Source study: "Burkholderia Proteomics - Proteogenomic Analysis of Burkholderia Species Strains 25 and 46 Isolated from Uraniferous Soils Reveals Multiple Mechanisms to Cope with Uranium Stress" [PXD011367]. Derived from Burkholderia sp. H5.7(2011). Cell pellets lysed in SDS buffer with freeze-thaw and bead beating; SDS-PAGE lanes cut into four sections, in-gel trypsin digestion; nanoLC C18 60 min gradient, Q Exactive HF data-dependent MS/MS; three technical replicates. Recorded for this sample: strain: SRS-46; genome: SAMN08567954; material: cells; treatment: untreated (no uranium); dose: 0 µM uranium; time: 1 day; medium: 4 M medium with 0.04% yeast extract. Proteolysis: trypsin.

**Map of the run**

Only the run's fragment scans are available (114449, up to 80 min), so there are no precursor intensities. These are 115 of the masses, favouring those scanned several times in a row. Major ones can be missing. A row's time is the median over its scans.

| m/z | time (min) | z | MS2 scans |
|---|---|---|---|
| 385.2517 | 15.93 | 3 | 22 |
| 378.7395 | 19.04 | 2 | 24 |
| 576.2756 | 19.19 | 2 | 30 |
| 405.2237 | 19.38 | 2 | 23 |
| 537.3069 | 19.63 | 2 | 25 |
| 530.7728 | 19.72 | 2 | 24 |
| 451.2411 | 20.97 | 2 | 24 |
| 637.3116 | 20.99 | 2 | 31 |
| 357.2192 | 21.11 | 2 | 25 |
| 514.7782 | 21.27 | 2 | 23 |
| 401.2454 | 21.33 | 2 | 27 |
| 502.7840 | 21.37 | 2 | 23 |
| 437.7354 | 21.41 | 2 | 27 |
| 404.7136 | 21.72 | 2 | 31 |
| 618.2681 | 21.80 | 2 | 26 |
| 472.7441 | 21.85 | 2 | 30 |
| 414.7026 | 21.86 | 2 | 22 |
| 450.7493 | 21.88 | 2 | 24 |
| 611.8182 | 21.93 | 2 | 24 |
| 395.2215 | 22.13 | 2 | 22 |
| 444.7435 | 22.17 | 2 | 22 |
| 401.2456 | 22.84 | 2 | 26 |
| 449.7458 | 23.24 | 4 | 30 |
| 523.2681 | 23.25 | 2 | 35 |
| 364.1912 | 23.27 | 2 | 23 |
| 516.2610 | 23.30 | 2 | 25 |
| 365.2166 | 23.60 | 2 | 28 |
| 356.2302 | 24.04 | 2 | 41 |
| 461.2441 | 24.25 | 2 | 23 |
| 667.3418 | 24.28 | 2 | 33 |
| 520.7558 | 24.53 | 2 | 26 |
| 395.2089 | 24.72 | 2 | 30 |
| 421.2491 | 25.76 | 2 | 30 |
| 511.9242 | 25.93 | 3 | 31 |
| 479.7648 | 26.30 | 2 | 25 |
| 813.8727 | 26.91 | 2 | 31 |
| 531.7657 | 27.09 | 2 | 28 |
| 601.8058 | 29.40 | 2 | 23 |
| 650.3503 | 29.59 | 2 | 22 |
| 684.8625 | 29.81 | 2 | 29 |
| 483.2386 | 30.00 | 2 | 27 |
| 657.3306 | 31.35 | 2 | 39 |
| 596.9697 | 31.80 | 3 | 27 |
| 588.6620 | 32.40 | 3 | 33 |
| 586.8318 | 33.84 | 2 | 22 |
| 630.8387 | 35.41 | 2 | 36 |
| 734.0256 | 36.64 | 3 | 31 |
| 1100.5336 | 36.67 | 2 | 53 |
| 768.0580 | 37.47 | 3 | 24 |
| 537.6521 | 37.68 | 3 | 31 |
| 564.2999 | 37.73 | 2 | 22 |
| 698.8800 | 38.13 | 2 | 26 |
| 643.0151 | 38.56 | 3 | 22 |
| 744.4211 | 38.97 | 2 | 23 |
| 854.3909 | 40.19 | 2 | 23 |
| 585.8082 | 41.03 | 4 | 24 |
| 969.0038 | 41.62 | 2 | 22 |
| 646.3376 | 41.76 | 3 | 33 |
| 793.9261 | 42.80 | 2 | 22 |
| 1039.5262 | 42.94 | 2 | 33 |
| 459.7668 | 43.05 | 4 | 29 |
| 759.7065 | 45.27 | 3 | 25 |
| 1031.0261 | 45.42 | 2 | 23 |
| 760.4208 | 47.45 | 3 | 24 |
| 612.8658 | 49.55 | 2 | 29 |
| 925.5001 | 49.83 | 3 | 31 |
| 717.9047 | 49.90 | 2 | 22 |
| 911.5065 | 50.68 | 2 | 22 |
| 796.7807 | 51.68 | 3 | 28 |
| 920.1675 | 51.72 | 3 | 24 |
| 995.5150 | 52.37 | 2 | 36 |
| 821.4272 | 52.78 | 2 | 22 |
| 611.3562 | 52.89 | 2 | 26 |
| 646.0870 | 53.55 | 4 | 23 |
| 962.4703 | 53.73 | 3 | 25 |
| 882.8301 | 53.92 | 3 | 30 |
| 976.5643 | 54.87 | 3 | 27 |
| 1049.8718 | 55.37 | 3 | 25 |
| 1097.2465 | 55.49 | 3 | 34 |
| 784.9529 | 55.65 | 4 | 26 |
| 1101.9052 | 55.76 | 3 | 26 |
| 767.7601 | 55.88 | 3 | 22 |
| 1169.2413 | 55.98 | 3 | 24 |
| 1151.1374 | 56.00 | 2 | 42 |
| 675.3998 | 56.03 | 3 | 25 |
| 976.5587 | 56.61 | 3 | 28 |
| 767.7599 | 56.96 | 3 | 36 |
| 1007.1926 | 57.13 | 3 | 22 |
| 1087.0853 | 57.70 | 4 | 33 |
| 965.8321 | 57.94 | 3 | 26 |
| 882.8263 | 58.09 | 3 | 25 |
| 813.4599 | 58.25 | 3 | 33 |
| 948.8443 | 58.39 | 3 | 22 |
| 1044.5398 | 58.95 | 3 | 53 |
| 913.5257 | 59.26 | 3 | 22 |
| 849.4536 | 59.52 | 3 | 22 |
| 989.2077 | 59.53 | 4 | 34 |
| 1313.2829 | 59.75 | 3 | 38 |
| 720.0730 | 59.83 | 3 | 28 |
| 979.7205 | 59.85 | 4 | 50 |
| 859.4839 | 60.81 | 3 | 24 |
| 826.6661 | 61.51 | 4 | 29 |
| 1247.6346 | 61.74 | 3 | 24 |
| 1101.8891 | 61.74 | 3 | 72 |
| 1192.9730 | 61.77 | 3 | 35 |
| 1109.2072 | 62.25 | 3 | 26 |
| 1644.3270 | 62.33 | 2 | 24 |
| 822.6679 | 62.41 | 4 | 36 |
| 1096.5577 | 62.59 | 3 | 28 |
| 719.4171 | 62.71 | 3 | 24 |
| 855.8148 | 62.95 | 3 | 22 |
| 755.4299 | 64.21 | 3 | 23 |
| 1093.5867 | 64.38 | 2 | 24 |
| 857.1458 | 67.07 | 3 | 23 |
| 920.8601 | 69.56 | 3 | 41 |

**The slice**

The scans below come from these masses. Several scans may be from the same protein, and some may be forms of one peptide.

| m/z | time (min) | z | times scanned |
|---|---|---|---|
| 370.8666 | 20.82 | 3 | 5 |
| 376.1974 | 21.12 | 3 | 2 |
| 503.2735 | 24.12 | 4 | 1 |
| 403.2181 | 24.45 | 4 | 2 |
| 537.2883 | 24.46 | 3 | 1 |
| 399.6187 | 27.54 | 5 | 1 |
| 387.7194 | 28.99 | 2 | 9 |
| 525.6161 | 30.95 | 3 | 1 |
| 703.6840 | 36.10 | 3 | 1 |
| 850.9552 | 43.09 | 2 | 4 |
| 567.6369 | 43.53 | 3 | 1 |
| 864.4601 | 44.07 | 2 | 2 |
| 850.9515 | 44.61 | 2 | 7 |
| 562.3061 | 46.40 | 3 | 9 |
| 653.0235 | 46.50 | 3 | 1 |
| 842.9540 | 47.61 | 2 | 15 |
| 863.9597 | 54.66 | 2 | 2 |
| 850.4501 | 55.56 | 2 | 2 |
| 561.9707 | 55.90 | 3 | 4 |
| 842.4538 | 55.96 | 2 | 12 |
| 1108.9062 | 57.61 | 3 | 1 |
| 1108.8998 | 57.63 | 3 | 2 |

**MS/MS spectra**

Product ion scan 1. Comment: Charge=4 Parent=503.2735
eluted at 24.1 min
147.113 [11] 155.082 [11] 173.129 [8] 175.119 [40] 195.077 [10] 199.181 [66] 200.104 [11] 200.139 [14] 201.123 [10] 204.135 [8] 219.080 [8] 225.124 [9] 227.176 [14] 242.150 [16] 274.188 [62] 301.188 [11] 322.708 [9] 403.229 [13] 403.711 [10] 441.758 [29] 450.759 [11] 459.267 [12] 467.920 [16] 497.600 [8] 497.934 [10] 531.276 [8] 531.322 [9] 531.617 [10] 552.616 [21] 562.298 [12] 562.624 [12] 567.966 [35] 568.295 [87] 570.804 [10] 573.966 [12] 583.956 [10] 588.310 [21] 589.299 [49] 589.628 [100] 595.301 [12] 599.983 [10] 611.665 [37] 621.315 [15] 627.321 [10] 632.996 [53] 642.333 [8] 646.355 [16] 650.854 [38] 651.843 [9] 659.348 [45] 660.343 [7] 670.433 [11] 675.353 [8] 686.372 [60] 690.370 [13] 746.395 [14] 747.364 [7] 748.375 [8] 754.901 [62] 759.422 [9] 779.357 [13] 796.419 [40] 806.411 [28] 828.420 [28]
Assigned peaks: y1 (175.119), y2 (274.188), y3 (403.229), y4 (531.322), y5^2+ (322.708), y10^2+ (650.854), y11^2+ (686.372), y12^2+ (754.901), y13^2+ (828.420), y13^3+ (552.616), y14^3+ (595.301), y15^3+ (632.996), b2 (227.176), y10-NH3^2+ (642.333), y12-NH3^2+ (746.395), y13-CH4SO^2+ (796.419), b5-H2O (621.315), a2 (199.181)
Sequence: ILQM[Oxidation]HANQREEIKEVR
Match confidence: very high, 99%

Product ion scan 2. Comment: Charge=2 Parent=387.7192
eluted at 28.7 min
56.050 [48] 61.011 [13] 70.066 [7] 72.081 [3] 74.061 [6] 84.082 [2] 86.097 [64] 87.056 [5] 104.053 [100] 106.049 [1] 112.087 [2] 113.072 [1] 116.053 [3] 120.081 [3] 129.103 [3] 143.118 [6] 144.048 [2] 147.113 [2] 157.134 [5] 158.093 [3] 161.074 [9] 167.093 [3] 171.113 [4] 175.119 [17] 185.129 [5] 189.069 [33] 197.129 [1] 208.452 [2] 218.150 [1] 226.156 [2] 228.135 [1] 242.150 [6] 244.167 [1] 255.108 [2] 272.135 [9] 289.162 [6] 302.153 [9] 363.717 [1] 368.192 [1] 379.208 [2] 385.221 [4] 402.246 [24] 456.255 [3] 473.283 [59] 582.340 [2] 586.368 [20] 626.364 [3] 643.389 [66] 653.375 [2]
Assigned peaks: y1 (175.119), y2 (289.162), y3 (402.246), y4 (473.283), y5 (586.368), y6 (643.389), b2 (189.069), b3 (302.153), y1-NH3 (158.093), y2-NH3 (272.135), y3-NH3 (385.221), y4-NH3 (456.255), y6-NH3 (626.364), a2 (161.074), precursor-NH3^2+ (379.208), internal GL-CO (143.118), internal LA-CO (157.134), internal GL (171.113), internal LA (185.129), internal LN (228.135), internal GLA (242.150), Imm-L/I (86.097), Imm-N (87.056), Imm-M (104.053), Imm-R-NH3 (112.087)
Sequence: MGLALNR
Match confidence: very high, 99%

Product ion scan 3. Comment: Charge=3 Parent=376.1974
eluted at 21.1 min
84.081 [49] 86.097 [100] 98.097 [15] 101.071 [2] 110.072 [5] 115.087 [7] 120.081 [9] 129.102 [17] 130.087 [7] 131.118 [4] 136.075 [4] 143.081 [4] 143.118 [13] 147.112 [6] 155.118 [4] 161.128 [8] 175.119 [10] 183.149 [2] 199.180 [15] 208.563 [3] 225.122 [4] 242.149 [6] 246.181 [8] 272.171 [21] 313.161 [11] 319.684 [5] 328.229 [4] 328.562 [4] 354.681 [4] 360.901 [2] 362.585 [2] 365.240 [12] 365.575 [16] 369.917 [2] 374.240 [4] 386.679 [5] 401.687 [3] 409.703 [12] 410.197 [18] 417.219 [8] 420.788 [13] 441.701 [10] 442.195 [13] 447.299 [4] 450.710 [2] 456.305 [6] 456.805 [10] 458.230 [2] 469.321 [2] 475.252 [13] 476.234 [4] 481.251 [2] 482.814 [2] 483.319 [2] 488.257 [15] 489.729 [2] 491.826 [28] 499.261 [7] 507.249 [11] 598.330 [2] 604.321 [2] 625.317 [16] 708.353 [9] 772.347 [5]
Against scan 1, the neutral mass is about 883.49 Da lighter. Recurring here: that scan's y1. Moved by the same mass, divided by the ion's charge: that scan's y12^2+ to 313.161 (y5^2+ here), y13^2+ to 386.679 (y6^2+ here).
Assigned peaks: y1 (175.119), y3 (417.219), y4 (488.257), y5 (625.317), y5^2+ (313.161), y6 (772.347), y6^2+ (386.679), y7^2+ (450.710), y8^2+ (507.249), y6-CH4SO (708.353), y6-CH4SO^2+ (354.681), y7-NH3^2+ (442.195), y8-CH4SO^2+ (475.252), a2 (199.180), Imm-L/I (86.097), Imm-Q (101.071), Imm-H (110.072)
Sequence: ILQM[Oxidation]HANQR
Match confidence: very high, 99%

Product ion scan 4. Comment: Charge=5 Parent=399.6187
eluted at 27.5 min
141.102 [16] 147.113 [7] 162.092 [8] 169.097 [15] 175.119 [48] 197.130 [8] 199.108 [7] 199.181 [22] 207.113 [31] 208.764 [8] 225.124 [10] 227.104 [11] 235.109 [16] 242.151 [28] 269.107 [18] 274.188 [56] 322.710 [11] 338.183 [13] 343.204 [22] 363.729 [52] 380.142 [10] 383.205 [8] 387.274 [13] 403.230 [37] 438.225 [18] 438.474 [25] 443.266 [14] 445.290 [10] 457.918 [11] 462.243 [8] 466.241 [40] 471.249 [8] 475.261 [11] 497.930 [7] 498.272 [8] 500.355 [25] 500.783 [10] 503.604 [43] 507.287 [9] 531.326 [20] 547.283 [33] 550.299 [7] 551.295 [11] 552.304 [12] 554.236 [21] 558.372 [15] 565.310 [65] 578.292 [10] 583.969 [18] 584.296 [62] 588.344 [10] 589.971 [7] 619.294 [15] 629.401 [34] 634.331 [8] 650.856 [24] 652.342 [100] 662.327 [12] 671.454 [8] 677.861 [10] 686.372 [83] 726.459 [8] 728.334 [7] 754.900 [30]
Against scan 1, this peptide measures about 16.01 Da lighter. Recurring here: scan 1's y1, y2, y3, y4, y5^2+, y10^2+, y11^2+ and y12^2+. Moved by the same mass, divided by the ion's charge: scan 1's y13^3+ to 547.283, y14^3+ to 589.971.
Assigned peaks: y1 (175.119), y2 (274.188), y3 (403.230), y4 (531.326), y5^2+ (322.710), y10^2+ (650.856), y11^2+ (686.372), y11^3+ (457.918), y12^2+ (754.900), y12^3+ (503.604), y13^3+ (547.283), y14^3+ (589.971), y11-NH3^2+ (677.861), a2 (199.181)
Sequence: ILQMHANQREEIKEVR
Match confidence: very high, 99%

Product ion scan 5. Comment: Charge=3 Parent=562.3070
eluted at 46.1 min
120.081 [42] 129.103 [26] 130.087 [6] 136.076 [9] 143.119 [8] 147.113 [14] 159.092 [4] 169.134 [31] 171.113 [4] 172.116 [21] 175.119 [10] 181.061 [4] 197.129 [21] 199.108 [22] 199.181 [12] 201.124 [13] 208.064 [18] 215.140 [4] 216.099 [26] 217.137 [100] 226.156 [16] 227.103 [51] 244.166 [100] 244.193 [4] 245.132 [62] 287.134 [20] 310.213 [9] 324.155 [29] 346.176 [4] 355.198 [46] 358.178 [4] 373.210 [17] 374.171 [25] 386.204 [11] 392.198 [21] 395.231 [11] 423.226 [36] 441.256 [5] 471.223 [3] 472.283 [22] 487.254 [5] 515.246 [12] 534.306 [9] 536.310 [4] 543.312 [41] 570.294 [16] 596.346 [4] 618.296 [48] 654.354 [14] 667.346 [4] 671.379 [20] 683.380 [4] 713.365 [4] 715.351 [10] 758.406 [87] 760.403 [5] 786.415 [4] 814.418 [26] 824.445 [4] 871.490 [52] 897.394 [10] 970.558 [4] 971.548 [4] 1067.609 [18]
Assigned peaks: y1 (147.113), y2 (244.166), y3 (373.210), y4 (472.283), y5 (543.312), y6 (671.379), y7 (758.406), y8 (871.490), y9 (970.558), y10 (1067.609), y10^2+ (534.306), b2 (245.132), b3 (392.198), b5 (618.296), b6 (715.351), b7 (814.418), y1-H2O (129.103), y1-NH3 (130.087), y2-H2O (226.156), y3-H2O (355.198), y6-NH3 (654.354), a2 (217.137), internal AV-CO (143.119), internal PV-CO (169.134), internal AV (171.113), internal PV (197.129), internal PE-CO (199.108), internal IS (201.124), internal SQ (216.099), internal PE (227.103), internal SQA (287.134), internal PVI (310.213), internal PEP (324.155), internal FPE (374.171), internal SQAV (386.204), internal PEPV (423.226), internal FPEP (471.223), internal IFPE (487.254), internal PEPVI (536.310), Imm-F (120.081)
Sequence: MIFPEPVISQAVEPK
Match confidence: very high, 99%

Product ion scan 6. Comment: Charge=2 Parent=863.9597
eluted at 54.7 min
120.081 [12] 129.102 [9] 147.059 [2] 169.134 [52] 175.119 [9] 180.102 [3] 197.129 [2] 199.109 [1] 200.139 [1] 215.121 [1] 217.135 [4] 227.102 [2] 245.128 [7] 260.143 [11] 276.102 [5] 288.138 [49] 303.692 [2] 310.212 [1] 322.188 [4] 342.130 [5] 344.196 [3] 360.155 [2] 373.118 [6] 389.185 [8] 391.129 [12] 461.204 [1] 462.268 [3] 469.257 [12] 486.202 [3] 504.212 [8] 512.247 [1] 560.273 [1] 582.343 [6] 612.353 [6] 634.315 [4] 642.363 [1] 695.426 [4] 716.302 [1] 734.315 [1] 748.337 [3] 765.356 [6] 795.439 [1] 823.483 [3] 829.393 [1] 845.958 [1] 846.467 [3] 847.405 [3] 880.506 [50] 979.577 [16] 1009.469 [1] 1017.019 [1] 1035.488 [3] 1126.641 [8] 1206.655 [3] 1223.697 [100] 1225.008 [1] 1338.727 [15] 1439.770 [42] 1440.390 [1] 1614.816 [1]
Assigned peaks: y1 (175.119), y2 (322.188), y3 (469.257), y4 (582.343), y5 (695.426), y6 (823.483), y7 (880.506), y8 (979.577), y9 (1126.641), y10 (1223.697), y10^2+ (612.353), y11 (1338.727), y12 (1439.770), b2 (288.138), b3 (389.185), b4 (504.212), b6 (748.337), b7 (847.405), b4-H2O (486.202), b7-H2O (829.393), a1 (129.102), a2 (260.143), internal PF-CO (217.135), internal PF (245.128), internal PFV (344.196), internal DPF (360.155), internal TDPF (461.204), internal PFVGQL (642.363), Imm-F (120.081)
Sequence: [Carbamyl]-IMTDPFVGQLIFFR
Match confidence: moderate, 65%

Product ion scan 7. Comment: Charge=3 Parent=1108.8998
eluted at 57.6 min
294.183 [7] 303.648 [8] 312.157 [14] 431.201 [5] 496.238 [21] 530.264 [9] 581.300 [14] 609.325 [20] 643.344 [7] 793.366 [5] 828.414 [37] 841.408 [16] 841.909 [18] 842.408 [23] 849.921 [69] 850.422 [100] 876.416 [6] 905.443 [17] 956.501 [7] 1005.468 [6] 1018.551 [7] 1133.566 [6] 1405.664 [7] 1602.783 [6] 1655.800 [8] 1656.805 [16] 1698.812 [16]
Assigned peaks: y7 (876.416), y8 (1005.468), y12 (1405.664), y15 (1698.812), y15^2+ (849.921), b4 (431.201), b5 (530.264), b6 (643.344), b8 (905.443), y15-NH3^2+ (841.408), internal PPV (294.183), internal PVD (312.157), internal PSPVD (496.238), internal PSPVDI (609.325), y15-NH3^2+ isotope (841.909), y15-NH3^2+ 2nd isotope (842.408), y15^2+ isotope (850.422)
Sequence: MLDAVIDFLPSPVDIPPVTGELENGEK[Carbamyl]TER
Match confidence: very low, 35%

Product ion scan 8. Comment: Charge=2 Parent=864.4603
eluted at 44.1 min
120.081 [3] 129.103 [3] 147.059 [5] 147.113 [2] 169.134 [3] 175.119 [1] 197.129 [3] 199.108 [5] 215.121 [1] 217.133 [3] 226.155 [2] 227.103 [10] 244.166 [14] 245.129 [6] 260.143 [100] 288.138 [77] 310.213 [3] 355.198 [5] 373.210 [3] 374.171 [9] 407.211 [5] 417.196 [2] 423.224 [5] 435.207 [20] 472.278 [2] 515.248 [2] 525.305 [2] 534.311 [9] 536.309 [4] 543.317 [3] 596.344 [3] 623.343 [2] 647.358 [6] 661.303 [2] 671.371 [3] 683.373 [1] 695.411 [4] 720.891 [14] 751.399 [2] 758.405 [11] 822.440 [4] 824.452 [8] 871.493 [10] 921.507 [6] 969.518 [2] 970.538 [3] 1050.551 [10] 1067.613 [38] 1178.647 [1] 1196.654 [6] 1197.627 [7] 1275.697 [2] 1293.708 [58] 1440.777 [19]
Compared with scan 5, this peptide measures about 43.01 Da heavier. The peaks in common include that scan's y3, y4, y5, y6, y7, y8, y10 and y10^2+. Moved by the same mass: that scan's b2 to 288.138, b3 to 435.207, b5 to 661.303.
Assigned peaks: y1 (147.113), y2 (244.166), y3 (373.210), y4 (472.278), y5 (543.317), y6 (671.371), y7 (758.405), y8 (871.493), y10 (1067.613), y10^2+ (534.311), y11 (1196.654), y12 (1293.708), y12^2+ (647.358), y13 (1440.777), y13^2+ (720.891), b2 (288.138), b3 (435.207), b5 (661.303), y1-H2O (129.103), y2-H2O (226.155), y3-H2O (355.198), y5-H2O (525.305), y11-H2O (1178.647), y12-H2O (1275.697), b3-H2O (417.196), a1 (147.059), a2 (260.143), a3 (407.211), internal PV-CO (169.134), internal PV (197.129), internal PE-CO (199.108), internal FP-CO (217.133), internal PE (227.103), internal FP (245.129), internal PVI (310.213), internal FPE (374.171), internal PEPV (423.224), internal PEPVI (536.309), internal PVISQA (596.344), internal PEPVIS (623.343), Imm-F (120.081)
Sequence: [Carbamyl]-MIFPEPVISQAVEPK
Match confidence: moderate, 70%

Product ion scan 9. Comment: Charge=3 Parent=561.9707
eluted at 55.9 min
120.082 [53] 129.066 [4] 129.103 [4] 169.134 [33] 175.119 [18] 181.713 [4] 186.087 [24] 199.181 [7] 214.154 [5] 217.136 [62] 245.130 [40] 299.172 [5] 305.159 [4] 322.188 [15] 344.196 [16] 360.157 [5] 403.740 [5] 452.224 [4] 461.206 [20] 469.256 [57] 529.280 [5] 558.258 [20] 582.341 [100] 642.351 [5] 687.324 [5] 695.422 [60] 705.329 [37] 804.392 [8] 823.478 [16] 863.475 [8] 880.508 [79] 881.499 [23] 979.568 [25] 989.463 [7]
Assigned peaks: y1 (175.119), y2 (322.188), y3 (469.256), y4 (582.341), y5 (695.422), y6 (823.478), y7 (880.508), y8 (979.568), b2 (245.130), b4 (461.206), b5 (558.258), b6 (705.329), b7 (804.392), b9 (989.463), y2-NH3 (305.159), y3-NH3 (452.224), y7-NH3 (863.475), b6-H2O (687.324), a2 (217.136), internal GQ (186.087), internal GQL (299.172), internal PFV (344.196), internal DPF (360.157), internal PFVGQ (529.280), Imm-F (120.082)
Sequence: IMTDPFVGQLIFFR
Match confidence: very high, 99%

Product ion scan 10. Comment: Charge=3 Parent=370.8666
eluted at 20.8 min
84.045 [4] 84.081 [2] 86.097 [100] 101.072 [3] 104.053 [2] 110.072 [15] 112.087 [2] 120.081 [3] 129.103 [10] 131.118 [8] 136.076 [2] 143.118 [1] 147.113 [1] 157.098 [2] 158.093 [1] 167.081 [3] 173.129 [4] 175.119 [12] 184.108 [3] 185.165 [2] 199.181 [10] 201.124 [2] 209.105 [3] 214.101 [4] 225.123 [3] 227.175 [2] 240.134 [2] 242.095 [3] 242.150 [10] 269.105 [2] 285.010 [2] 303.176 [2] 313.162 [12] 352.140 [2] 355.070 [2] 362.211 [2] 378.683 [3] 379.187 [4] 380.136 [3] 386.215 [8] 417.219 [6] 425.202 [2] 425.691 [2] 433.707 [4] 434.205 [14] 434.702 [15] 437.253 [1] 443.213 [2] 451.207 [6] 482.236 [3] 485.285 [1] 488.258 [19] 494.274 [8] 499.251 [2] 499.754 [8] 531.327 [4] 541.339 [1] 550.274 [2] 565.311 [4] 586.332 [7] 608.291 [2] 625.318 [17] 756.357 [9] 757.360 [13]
Against scan 3, this peptide measures about 15.99 Da lighter. Shared peaks include scan 3's y1, y3, y4, y5 and y5^2+. Shifted by that mass, divided by the ion's charge: scan 3's y6 to 756.357, y6^2+ to 378.683, y8^2+ to 499.251.
Assigned peaks: y1 (175.119), y2 (303.176), y3 (417.219), y4 (488.258), y5 (625.318), y5^2+ (313.162), y6 (756.357), y6^2+ (378.683), y8^2+ (499.251), b2 (227.175), y1-NH3 (158.093), y5-NH3 (608.291), a2 (199.181), internal HA (209.105), internal LQ (242.150), internal MH (269.105), internal HANQ (451.207), Imm-Q-NH3 (84.045), Imm-L/I (86.097), Imm-Q (101.072), Imm-M (104.053), Imm-H (110.072), Imm-R-NH3 (112.087)
Sequence: ILQMHANQR
Match confidence: very high, 99%

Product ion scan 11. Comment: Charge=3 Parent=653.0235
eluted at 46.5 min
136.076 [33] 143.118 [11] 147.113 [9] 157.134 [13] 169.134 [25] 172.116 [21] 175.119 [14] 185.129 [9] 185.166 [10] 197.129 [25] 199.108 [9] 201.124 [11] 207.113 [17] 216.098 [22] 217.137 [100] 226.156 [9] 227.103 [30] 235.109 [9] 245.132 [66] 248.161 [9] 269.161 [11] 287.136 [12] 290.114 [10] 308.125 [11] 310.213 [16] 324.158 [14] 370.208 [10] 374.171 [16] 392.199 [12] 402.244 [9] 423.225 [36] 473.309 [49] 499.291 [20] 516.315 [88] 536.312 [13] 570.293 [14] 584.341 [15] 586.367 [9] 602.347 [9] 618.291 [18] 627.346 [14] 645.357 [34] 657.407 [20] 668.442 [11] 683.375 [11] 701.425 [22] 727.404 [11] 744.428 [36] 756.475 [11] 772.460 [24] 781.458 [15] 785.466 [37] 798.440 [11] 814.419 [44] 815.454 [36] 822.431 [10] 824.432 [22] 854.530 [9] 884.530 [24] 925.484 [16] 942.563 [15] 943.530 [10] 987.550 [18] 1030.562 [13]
Relative to scan 5, this peptide measures about 272.15 Da heavier. The peaks in common include scan 5's b2, b3, b5, b7 and y1. Shifted by that mass: that scan's y2 to 516.315 (y4 here), y3 to 645.357 (y5 here), y4 to 744.428 (y6 here), y5 to 815.454 (y7 here), y6 to 943.530 (y8 here).
Assigned peaks: y1 (147.113), y2 (248.161), y4 (516.315), y5 (645.357), y6 (744.428), y7 (815.454), y8 (943.530), y9 (1030.562), b2 (245.132), b3 (392.199), b5 (618.291), b7 (814.419), y4-NH3 (499.291), y5-H2O (627.346), y6-NH3 (727.404), y7-NH3 (798.440), a2 (217.137), internal PV-CO (169.134), internal PV (197.129), internal PE-CO (199.108), internal IS (201.124), internal SQ (216.098), internal PE (227.103), internal PK[Carbamyl] (269.161), internal SQA (287.136), internal PVI (310.213), internal PEP (324.158), internal PK[Carbamyl]T (370.208), internal FPE (374.171), internal PEPV (423.225), internal PEPVI (536.312)
Sequence: MIFPEPVISQAVEPK[Carbamyl]TK
Match confidence: high, 90%

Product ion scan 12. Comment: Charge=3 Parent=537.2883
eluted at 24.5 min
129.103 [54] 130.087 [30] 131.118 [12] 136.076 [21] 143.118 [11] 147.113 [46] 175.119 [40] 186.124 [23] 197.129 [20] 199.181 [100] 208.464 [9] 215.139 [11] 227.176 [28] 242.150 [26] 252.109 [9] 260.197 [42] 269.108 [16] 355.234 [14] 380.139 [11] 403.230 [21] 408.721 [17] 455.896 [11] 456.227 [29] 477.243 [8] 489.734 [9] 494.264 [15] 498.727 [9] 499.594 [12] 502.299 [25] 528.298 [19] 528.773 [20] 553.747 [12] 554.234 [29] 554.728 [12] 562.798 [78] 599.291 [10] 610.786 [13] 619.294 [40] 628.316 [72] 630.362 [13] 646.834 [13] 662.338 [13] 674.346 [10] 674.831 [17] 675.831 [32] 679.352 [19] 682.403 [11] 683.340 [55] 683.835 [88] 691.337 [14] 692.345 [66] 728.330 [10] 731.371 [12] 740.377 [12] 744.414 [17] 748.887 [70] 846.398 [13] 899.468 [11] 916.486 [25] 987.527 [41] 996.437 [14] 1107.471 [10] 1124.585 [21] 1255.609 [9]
Compared with scan 4, this peptide measures about 384.21 Da lighter. Shifted by that mass, divided by the ion's charge: that scan's y4 to 147.113 (y1 here), y11^2+ to 494.264 (y8^2+ here), y12^2+ to 562.798 (y9^2+ here).
Assigned peaks: y1 (147.113), y2 (260.197), y7 (916.486), y8 (987.527), y8^2+ (494.264), y9 (1124.585), y9^2+ (562.798), y10^2+ (628.316), y11^2+ (692.345), y12^2+ (748.887), y12^3+ (499.594), b2 (227.176), b3 (355.234), b11^2+ (675.831), y1-H2O (129.103), y1-NH3 (130.087), y7-NH3 (899.468), y11-H2O^2+ (683.340), y11-NH3^2+ (683.835), y12-NH3^2+ (740.377), a2 (199.181), internal LQ (242.150), internal MH (269.108)
Sequence: ILQMHANQREEIK
Match confidence: very high, 99%

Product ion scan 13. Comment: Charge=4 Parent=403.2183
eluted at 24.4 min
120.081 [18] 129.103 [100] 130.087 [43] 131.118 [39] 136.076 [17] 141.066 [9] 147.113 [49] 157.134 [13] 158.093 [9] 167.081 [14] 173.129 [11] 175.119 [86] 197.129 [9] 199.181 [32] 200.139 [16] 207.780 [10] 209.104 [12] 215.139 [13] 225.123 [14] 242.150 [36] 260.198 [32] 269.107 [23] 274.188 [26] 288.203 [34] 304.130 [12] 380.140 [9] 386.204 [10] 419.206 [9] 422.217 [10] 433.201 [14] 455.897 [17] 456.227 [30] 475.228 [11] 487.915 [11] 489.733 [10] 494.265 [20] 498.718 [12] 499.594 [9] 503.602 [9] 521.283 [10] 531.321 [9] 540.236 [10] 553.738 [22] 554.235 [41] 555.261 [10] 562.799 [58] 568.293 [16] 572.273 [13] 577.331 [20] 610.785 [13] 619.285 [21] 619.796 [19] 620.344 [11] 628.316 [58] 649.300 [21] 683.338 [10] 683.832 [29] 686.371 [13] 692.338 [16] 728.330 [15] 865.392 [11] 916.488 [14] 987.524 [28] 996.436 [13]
The same neutral mass as scan 12, in a different charge state and at about the same time. The peaks in common include that scan's y1, y2, y7, y8, y8^2+, y9^2+, y10^2+ and y12^3+.
Assigned peaks: y1 (147.113), y2 (260.198), y7 (916.488), y8 (987.524), y8^2+ (494.265), y9^2+ (562.799), y10^2+ (628.316), y12^3+ (499.594), y1-H2O (129.103), y1-NH3 (130.087), y11-H2O^2+ (683.338), y11-NH3^2+ (683.832), a2 (199.181)
Sequence: ILQMHANQREEIK
Match confidence: very high, 98%

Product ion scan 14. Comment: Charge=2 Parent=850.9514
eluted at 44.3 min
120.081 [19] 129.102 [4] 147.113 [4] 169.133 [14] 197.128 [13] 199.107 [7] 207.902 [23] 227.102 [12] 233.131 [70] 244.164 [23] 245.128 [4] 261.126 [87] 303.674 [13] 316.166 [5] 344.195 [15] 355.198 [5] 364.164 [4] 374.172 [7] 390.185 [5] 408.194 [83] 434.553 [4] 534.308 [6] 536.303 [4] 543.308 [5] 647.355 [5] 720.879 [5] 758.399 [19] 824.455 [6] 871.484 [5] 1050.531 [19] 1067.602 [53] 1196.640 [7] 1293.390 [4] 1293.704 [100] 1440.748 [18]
Compared with scan 5, this peptide measures about 15.99 Da heavier. Recurring here: that scan's y1, y2, y5, y7, y8, y10 and y10^2+. Shifted by that mass: scan 5's b2 to 261.126, b3 to 408.194.
Assigned peaks: y1 (147.113), y2 (244.164), y5 (543.308), y7 (758.399), y8 (871.484), y10 (1067.602), y10^2+ (534.308), y11 (1196.640), y12 (1293.704), y12^2+ (647.355), y13 (1440.748), y13^2+ (720.879), b2 (261.126), b3 (408.194), y1-H2O (129.102), y3-H2O (355.198), b2-CH4SO (197.128), b3-CH4SO (344.195), b3-H2O (390.185), a2 (233.131), internal PE-CO (199.107), internal PE (227.102), internal FP (245.128), internal FPE (374.172), internal PEPVI (536.303), Imm-F (120.081)
Sequence: M[Oxidation]IFPEPVISQAVEPK
Match confidence: very high, 99%

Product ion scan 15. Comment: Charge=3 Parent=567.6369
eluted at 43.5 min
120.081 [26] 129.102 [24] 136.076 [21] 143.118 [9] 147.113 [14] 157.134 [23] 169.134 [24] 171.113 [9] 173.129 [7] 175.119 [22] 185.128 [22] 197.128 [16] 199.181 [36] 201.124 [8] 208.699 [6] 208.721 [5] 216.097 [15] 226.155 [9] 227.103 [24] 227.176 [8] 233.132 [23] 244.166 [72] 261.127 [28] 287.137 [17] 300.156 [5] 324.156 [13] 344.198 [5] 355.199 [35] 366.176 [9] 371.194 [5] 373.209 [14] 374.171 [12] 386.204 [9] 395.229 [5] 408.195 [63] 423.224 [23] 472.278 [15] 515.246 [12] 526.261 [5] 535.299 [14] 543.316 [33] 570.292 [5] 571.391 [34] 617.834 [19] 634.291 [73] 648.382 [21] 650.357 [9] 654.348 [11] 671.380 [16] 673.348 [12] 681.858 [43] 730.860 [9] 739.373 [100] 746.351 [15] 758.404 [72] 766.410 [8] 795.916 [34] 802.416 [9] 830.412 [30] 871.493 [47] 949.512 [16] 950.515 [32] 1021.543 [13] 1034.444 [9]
The same neutral mass as scan 14, at another charge. Recurring here: that scan's b2, b3, y1, y2, y5, y7 and y8.
Assigned peaks: y1 (147.113), y2 (244.166), y3 (373.209), y4 (472.278), y5 (543.316), y7 (758.404), y8 (871.493), b2 (261.127), b3 (408.195), b5 (634.291), b7 (830.412), y1-H2O (129.102), y2-H2O (226.155), y3-H2O (355.199), y6-NH3 (654.348), y7-NH3^2+ (371.194), b2-CH4SO (197.128), b3-CH4SO (344.198), b5-CH4SO (570.292), b7-CH4SO (766.410), a2 (233.132), a7 (802.416), internal AV-CO (143.118), internal AV (171.113), internal IS-CO (173.129), internal IS (201.124), internal SQ (216.097), internal PE (227.103), internal SQA (287.137), internal AVE (300.156), internal PEP (324.156), internal FPE (374.171), internal SQAV (386.204), internal PEPV (423.224), Imm-F (120.081)
Sequence: M[Oxidation]IFPEPVISQAVEPK
Match confidence: very high, 99%

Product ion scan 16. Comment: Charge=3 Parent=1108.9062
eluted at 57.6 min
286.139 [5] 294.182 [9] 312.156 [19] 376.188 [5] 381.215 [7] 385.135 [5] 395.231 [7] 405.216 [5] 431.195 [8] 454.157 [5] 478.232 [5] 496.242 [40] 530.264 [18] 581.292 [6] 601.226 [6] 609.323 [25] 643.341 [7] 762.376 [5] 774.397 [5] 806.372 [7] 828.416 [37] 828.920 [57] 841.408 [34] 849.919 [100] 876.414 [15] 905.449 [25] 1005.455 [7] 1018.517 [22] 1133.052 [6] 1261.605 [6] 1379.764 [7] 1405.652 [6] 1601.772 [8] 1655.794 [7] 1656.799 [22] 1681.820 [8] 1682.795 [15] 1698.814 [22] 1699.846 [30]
Assigned peaks: y3 (405.216), y6 (762.376), y7 (876.414), y8 (1005.455), y12 (1405.652), y14 (1601.772), y15 (1698.814), y15^2+ (849.919), b4 (431.195), b5 (530.264), b6 (643.341), b8 (905.449), b9 (1018.517), y15-NH3 (1681.820), y15-NH3^2+ (841.408), internal DAV (286.139), internal PPV (294.182), internal PVD (312.156), internal IDF (376.188), internal PSPV (381.215), internal LPSP (395.231), internal PSPVD (496.242), internal PPVTGE (581.292), internal PSPVDI (609.323)
Sequence: MLDAVIDFLPSPVDIPPVTGELENGEK[Carbamyl]TER
Match confidence: very low, 35%

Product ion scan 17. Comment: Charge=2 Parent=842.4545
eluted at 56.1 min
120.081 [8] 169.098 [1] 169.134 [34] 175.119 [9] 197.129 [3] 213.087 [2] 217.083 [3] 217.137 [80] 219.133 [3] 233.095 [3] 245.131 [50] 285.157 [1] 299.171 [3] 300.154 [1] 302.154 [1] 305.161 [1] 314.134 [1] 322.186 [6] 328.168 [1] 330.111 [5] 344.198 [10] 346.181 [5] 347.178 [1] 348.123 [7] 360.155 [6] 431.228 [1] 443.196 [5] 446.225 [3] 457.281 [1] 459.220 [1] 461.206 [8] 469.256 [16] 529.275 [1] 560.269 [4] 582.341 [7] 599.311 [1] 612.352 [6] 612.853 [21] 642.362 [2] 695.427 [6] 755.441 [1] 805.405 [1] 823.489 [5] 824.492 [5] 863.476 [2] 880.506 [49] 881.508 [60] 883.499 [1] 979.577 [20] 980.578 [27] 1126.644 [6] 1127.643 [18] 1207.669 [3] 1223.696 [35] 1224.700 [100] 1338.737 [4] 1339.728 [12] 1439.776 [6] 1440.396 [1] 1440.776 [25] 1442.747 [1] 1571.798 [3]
Same neutral mass as scan 9, in a different charge state and at about the same time. Shared peaks include that scan's y1, y2, y3, y4, y5, y6, y7 and y8.
Assigned peaks: y1 (175.119), y2 (322.186), y3 (469.256), y4 (582.341), y5 (695.427), y6 (823.489), y7 (880.506), y8 (979.577), y9 (1126.644), y10 (1223.696), y10^2+ (612.352), y11 (1338.737), y12 (1439.776), b2 (245.131), b3 (346.181), b4 (461.206), y2-NH3 (305.161), y7-NH3 (863.476), b3-H2O (328.168), b4-H2O (443.196), a2 (217.137), internal DP (213.087), internal TD (217.083), internal MT (233.095), internal VGQ (285.157), internal GQL (299.171), internal TDP (314.134), internal MTD-H2O (330.111), internal PFV (344.198), internal MTD (348.123), internal DPF (360.155), internal PFVGQ (529.275), internal PFVGQL (642.362), Imm-F (120.081)
Sequence: IMTDPFVGQLIFFR
Match confidence: very high, 99%

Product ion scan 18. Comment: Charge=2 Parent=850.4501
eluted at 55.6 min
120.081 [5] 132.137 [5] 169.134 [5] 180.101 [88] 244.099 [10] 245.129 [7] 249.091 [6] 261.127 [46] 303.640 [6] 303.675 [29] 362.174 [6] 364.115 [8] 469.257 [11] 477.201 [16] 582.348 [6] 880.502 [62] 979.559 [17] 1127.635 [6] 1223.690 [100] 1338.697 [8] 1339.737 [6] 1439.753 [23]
Against scan 17, this peptide measures about 15.99 Da heavier. The peaks in common include that scan's y3, y7, y8, y10 and y12. Shifted by that mass: that scan's b2 to 261.127, b3 to 362.174, b4 to 477.201.
Assigned peaks: y3 (469.257), y7 (880.502), y8 (979.559), y10 (1223.690), y12 (1439.753), b2 (261.127), b3 (362.174), b4 (477.201), internal PF (245.129), internal M[Oxidation]T (249.091), internal M[Oxidation]TD (364.115), Imm-F (120.081)
Sequence: IM[Oxidation]TDPFVGQLIFFR
Match confidence: very high, 99%

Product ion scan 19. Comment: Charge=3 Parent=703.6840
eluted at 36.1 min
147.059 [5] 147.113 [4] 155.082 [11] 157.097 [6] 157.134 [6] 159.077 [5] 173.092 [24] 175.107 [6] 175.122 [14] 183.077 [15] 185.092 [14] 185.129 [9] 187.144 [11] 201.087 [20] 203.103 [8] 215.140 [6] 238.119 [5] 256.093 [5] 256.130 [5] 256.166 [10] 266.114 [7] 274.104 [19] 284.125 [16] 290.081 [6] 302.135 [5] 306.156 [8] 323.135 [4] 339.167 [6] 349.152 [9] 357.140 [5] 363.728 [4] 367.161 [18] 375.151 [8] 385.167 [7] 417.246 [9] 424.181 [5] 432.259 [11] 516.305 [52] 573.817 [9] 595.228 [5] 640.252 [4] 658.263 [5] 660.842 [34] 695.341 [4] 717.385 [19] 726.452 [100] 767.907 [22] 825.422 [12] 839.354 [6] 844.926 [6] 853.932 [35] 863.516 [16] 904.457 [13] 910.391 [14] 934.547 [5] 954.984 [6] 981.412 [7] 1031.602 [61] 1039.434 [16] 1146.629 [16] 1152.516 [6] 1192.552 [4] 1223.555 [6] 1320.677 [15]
Assigned peaks: y1 (175.122), y3 (417.246), y6 (726.452), y6^2+ (363.728), y7 (863.516), y7^2+ (432.259), y8 (934.547), y9 (1031.602), y10 (1146.629), y10^2+ (573.817), y11 (1320.677), y11^2+ (660.842), y12^2+ (717.385), y13^2+ (767.907), y14^2+ (825.422), y15^2+ (853.932), y16^2+ (904.457), y17^2+ (954.984), b2 (201.087), b3 (302.135), y15-H2O^2+ (844.926), b2-H2O (183.077), b3-H2O (284.125), b7-H2O (658.263), a2 (173.092), internal TG (159.077), internal TT-CO (175.107), internal TT-H2O (185.092), internal TL-CO (187.144), internal TT (203.103), internal TL (215.140), internal TGD-H2O (256.093), internal TGD (274.104), internal C[Propionamide]D (290.081), internal PAH (306.156), internal TTGD (375.151)
Sequence: EATTGDTLC[Propionamide]DPAHPIVLER
Match confidence: high, 90%

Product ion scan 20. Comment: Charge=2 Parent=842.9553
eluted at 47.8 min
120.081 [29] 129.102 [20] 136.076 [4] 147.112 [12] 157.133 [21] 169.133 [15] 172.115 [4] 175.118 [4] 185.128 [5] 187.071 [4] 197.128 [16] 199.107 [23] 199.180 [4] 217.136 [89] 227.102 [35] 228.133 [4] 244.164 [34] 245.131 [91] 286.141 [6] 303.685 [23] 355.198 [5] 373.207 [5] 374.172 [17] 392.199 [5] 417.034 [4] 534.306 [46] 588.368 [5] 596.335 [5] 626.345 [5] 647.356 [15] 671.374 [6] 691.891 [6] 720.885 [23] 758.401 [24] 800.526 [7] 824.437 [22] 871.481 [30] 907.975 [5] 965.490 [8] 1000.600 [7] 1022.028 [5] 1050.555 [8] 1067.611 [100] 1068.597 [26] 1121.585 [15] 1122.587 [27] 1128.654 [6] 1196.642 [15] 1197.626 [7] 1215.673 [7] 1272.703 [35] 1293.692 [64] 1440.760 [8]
Same neutral mass as scan 5, in a different charge state, but 2 min later. Shared peaks include scan 5's y1, y2, y3, y6, y7, y8, y10 and y10^2+.
Assigned peaks: y1 (147.112), y2 (244.164), y3 (373.207), y6 (671.374), y7 (758.401), y8 (871.481), y10 (1067.611), y10^2+ (534.306), y11 (1196.642), y12 (1293.692), y12^2+ (647.356), y13 (1440.760), y13^2+ (720.885), b2 (245.131), b3 (392.199), y1-H2O (129.102), y3-H2O (355.198), a2 (217.136), internal PV-CO (169.133), internal PV (197.128), internal PE-CO (199.107), internal PE (227.102), internal PVISQA (596.335), Imm-F (120.081)
Sequence: MIFPEPVISQAVEPK
Match confidence: very high, 99%
Looks chimeric with: ADVQGSQEALVQSLLK, charge 2, m/z 843.46; its peaks: b2 (187.071), y5 (588.368), y9 (1000.600), y10 (1128.654), y12 (1272.703)

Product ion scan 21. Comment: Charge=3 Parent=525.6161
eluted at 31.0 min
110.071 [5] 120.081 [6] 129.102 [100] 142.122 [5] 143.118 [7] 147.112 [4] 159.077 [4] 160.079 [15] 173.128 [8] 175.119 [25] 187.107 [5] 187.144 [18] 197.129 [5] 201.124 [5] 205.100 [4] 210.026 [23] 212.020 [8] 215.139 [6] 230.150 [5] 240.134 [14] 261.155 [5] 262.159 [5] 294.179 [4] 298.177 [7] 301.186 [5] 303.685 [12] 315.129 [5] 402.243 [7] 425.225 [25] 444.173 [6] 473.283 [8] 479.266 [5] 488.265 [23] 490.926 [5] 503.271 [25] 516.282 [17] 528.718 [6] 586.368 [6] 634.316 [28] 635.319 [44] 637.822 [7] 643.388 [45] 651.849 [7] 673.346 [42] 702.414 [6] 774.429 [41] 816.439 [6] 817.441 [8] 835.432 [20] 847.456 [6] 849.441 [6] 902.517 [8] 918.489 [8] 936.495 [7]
Relative to scan 2, the neutral mass is about 800.40 Da heavier. Shared peaks include that scan's y1, y3, y4, y5 and y6.
Assigned peaks: y1 (175.119), y3 (402.243), y4 (473.283), y5 (586.368), y6 (643.388), y7 (774.429), y8 (902.517), y9^2+ (516.282), y11^2+ (637.822), y12^2+ (673.346), b2 (230.150), b3 (301.186), b12-NH3^2+ (635.319), internal ADQ (315.129), internal ADQE (444.173)
Sequence: TKADQEKMGLALNR
Match confidence: very high, 99%

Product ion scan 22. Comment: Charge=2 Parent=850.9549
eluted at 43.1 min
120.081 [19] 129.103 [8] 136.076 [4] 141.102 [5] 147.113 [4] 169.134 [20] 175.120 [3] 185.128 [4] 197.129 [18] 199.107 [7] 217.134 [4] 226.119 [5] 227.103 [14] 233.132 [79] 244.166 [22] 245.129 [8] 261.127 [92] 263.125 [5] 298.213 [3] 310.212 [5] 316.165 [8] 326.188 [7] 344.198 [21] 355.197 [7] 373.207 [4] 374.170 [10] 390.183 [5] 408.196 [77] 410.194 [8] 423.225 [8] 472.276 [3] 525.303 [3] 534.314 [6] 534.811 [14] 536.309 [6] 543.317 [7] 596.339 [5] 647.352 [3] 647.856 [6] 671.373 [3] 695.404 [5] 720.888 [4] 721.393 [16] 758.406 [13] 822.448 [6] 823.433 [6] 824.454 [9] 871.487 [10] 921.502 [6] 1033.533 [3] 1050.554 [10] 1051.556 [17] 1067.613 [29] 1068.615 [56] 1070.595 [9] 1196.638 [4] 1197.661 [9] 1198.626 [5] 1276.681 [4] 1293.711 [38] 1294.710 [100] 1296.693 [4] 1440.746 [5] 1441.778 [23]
Same neutral mass as scan 15, in a different charge state and at about the same time. Recurring here: scan 15's b3, y1, y2, y3, y4, y5, y7 and y8.
Assigned peaks: y1 (147.113), y2 (244.166), y3 (373.207), y4 (472.276), y5 (543.317), y6 (671.373), y7 (758.406), y8 (871.487), y10 (1067.613), y10^2+ (534.314), y11 (1196.638), y12 (1293.711), y12^2+ (647.352), y13^2+ (720.888), b2 (261.127), b3 (408.196), y1-H2O (129.103), y3-H2O (355.197), y5-H2O (525.303), y12-NH3 (1276.681), b2-CH4SO (197.129), b3-CH4SO (344.198), b3-H2O (390.183), a2 (233.132), internal PE-CO (199.107), internal FP-CO (217.134), internal PE (227.103), internal FP (245.129), internal PVI (310.212), internal FPE (374.170), internal PEPV (423.225), internal PEPVI (536.309), internal PVISQA (596.339), Imm-F (120.081)
Sequence: M[Oxidation]IFPEPVISQAVEPK
Match confidence: very high, 99%

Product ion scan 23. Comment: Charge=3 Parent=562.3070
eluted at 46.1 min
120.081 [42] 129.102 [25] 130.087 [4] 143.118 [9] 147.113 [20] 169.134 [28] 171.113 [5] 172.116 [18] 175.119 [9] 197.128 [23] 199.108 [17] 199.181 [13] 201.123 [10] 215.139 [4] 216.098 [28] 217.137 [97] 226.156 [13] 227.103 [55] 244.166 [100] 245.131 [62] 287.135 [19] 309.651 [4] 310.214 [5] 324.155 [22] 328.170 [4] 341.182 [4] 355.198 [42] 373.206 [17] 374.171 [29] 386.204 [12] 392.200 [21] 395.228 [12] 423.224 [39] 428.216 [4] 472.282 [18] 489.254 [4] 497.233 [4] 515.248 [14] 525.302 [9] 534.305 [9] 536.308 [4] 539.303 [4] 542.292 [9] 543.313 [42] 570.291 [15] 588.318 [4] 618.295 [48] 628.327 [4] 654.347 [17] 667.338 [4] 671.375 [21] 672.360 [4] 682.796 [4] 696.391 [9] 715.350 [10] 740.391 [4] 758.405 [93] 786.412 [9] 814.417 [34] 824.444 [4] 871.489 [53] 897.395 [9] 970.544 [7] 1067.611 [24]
Same precursor as scan 5 and at about the same time. Shared peaks include that scan's y3, y4, y5, y6, y7, y8, y10 and y10^2+.
Assigned peaks: y1 (147.113), y2 (244.166), y3 (373.206), y4 (472.282), y5 (543.313), y6 (671.375), y7 (758.405), y8 (871.489), y10 (1067.611), y10^2+ (534.305), b2 (245.131), b3 (392.200), b4 (489.254), b5 (618.295), b6 (715.350), b7 (814.417), y1-H2O (129.102), y1-NH3 (130.087), y2-H2O (226.156), y3-H2O (355.198), y5-H2O (525.302), y6-NH3 (654.347), y7-H2O (740.391), a2 (217.137), internal AV-CO (143.118), internal PV-CO (169.134), internal AV (171.113), internal PV (197.128), internal PE-CO (199.108), internal IS (201.123), internal SQ (216.098), internal PE (227.103), internal SQA (287.135), internal PVI (310.214), internal PEP (324.155), internal FPE (374.171), internal SQAV (386.204), internal PEPV (423.224), internal QAVE (428.216), internal PEPVI (536.308), Imm-F (120.081)
Sequence: MIFPEPVISQAVEPK
Match confidence: very high, 99%

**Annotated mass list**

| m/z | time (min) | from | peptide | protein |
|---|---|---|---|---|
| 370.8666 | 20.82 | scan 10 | ILQMHANQR | fusA |
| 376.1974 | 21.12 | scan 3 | ILQM[Oxidation]HANQR | fusA |
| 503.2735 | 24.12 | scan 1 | ILQM[Oxidation]HANQREEIKEVR | fusA |
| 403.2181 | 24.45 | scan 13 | ILQMHANQREEIK | fusA |
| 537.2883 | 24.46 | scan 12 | ILQMHANQREEIK | fusA |
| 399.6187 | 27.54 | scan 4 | ILQMHANQREEIKEVR | fusA |
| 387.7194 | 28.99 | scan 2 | MGLALNR | fusA |
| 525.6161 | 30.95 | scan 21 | TKADQEKMGLALNR | fusA |
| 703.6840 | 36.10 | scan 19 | EATTGDTLC[Propionamide]DPAHPIVLER | fusA |
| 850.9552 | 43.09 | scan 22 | M[Oxidation]IFPEPVISQAVEPK | fusA |
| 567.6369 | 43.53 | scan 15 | M[Oxidation]IFPEPVISQAVEPK | fusA |
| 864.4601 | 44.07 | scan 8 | [Carbamyl]-MIFPEPVISQAVEPK (uncertain) | fusA, if the peptide is right |
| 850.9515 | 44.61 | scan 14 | M[Oxidation]IFPEPVISQAVEPK | fusA |
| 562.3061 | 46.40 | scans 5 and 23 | MIFPEPVISQAVEPK | fusA |
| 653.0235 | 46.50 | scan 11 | MIFPEPVISQAVEPK[Carbamyl]TK | fusA |
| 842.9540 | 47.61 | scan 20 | MIFPEPVISQAVEPK | fusA |
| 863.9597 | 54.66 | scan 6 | [Carbamyl]-IMTDPFVGQLIFFR (uncertain) | fusA, if the peptide is right |
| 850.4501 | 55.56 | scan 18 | IM[Oxidation]TDPFVGQLIFFR | fusA |
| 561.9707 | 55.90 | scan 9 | IMTDPFVGQLIFFR | fusA |
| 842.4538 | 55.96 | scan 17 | IMTDPFVGQLIFFR | fusA |
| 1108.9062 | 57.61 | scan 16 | MLDAVIDFLPSPVDIPPVTGELENGEK[Carbamyl]TER (only a guess) | fusA, if the peptide is right |
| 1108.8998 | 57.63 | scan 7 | MLDAVIDFLPSPVDIPPVTGELENGEK[Carbamyl]TER (only a guess) | fusA, if the peptide is right |

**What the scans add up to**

- Scans 1, 2, 3, 4, 5, 9, 10, 11, 12, 13, 14, 15, 17, 18, 19, 20, 21, 22 and 23: 9 peptides of Elongation factor G (fusA, A0A0J5VT33, Burkholderia cepacia). These scans cover residues 322-335, 361-376 and 388-435 of its 700 residues. Scans 6, 7, 8 and 16 may belong here too.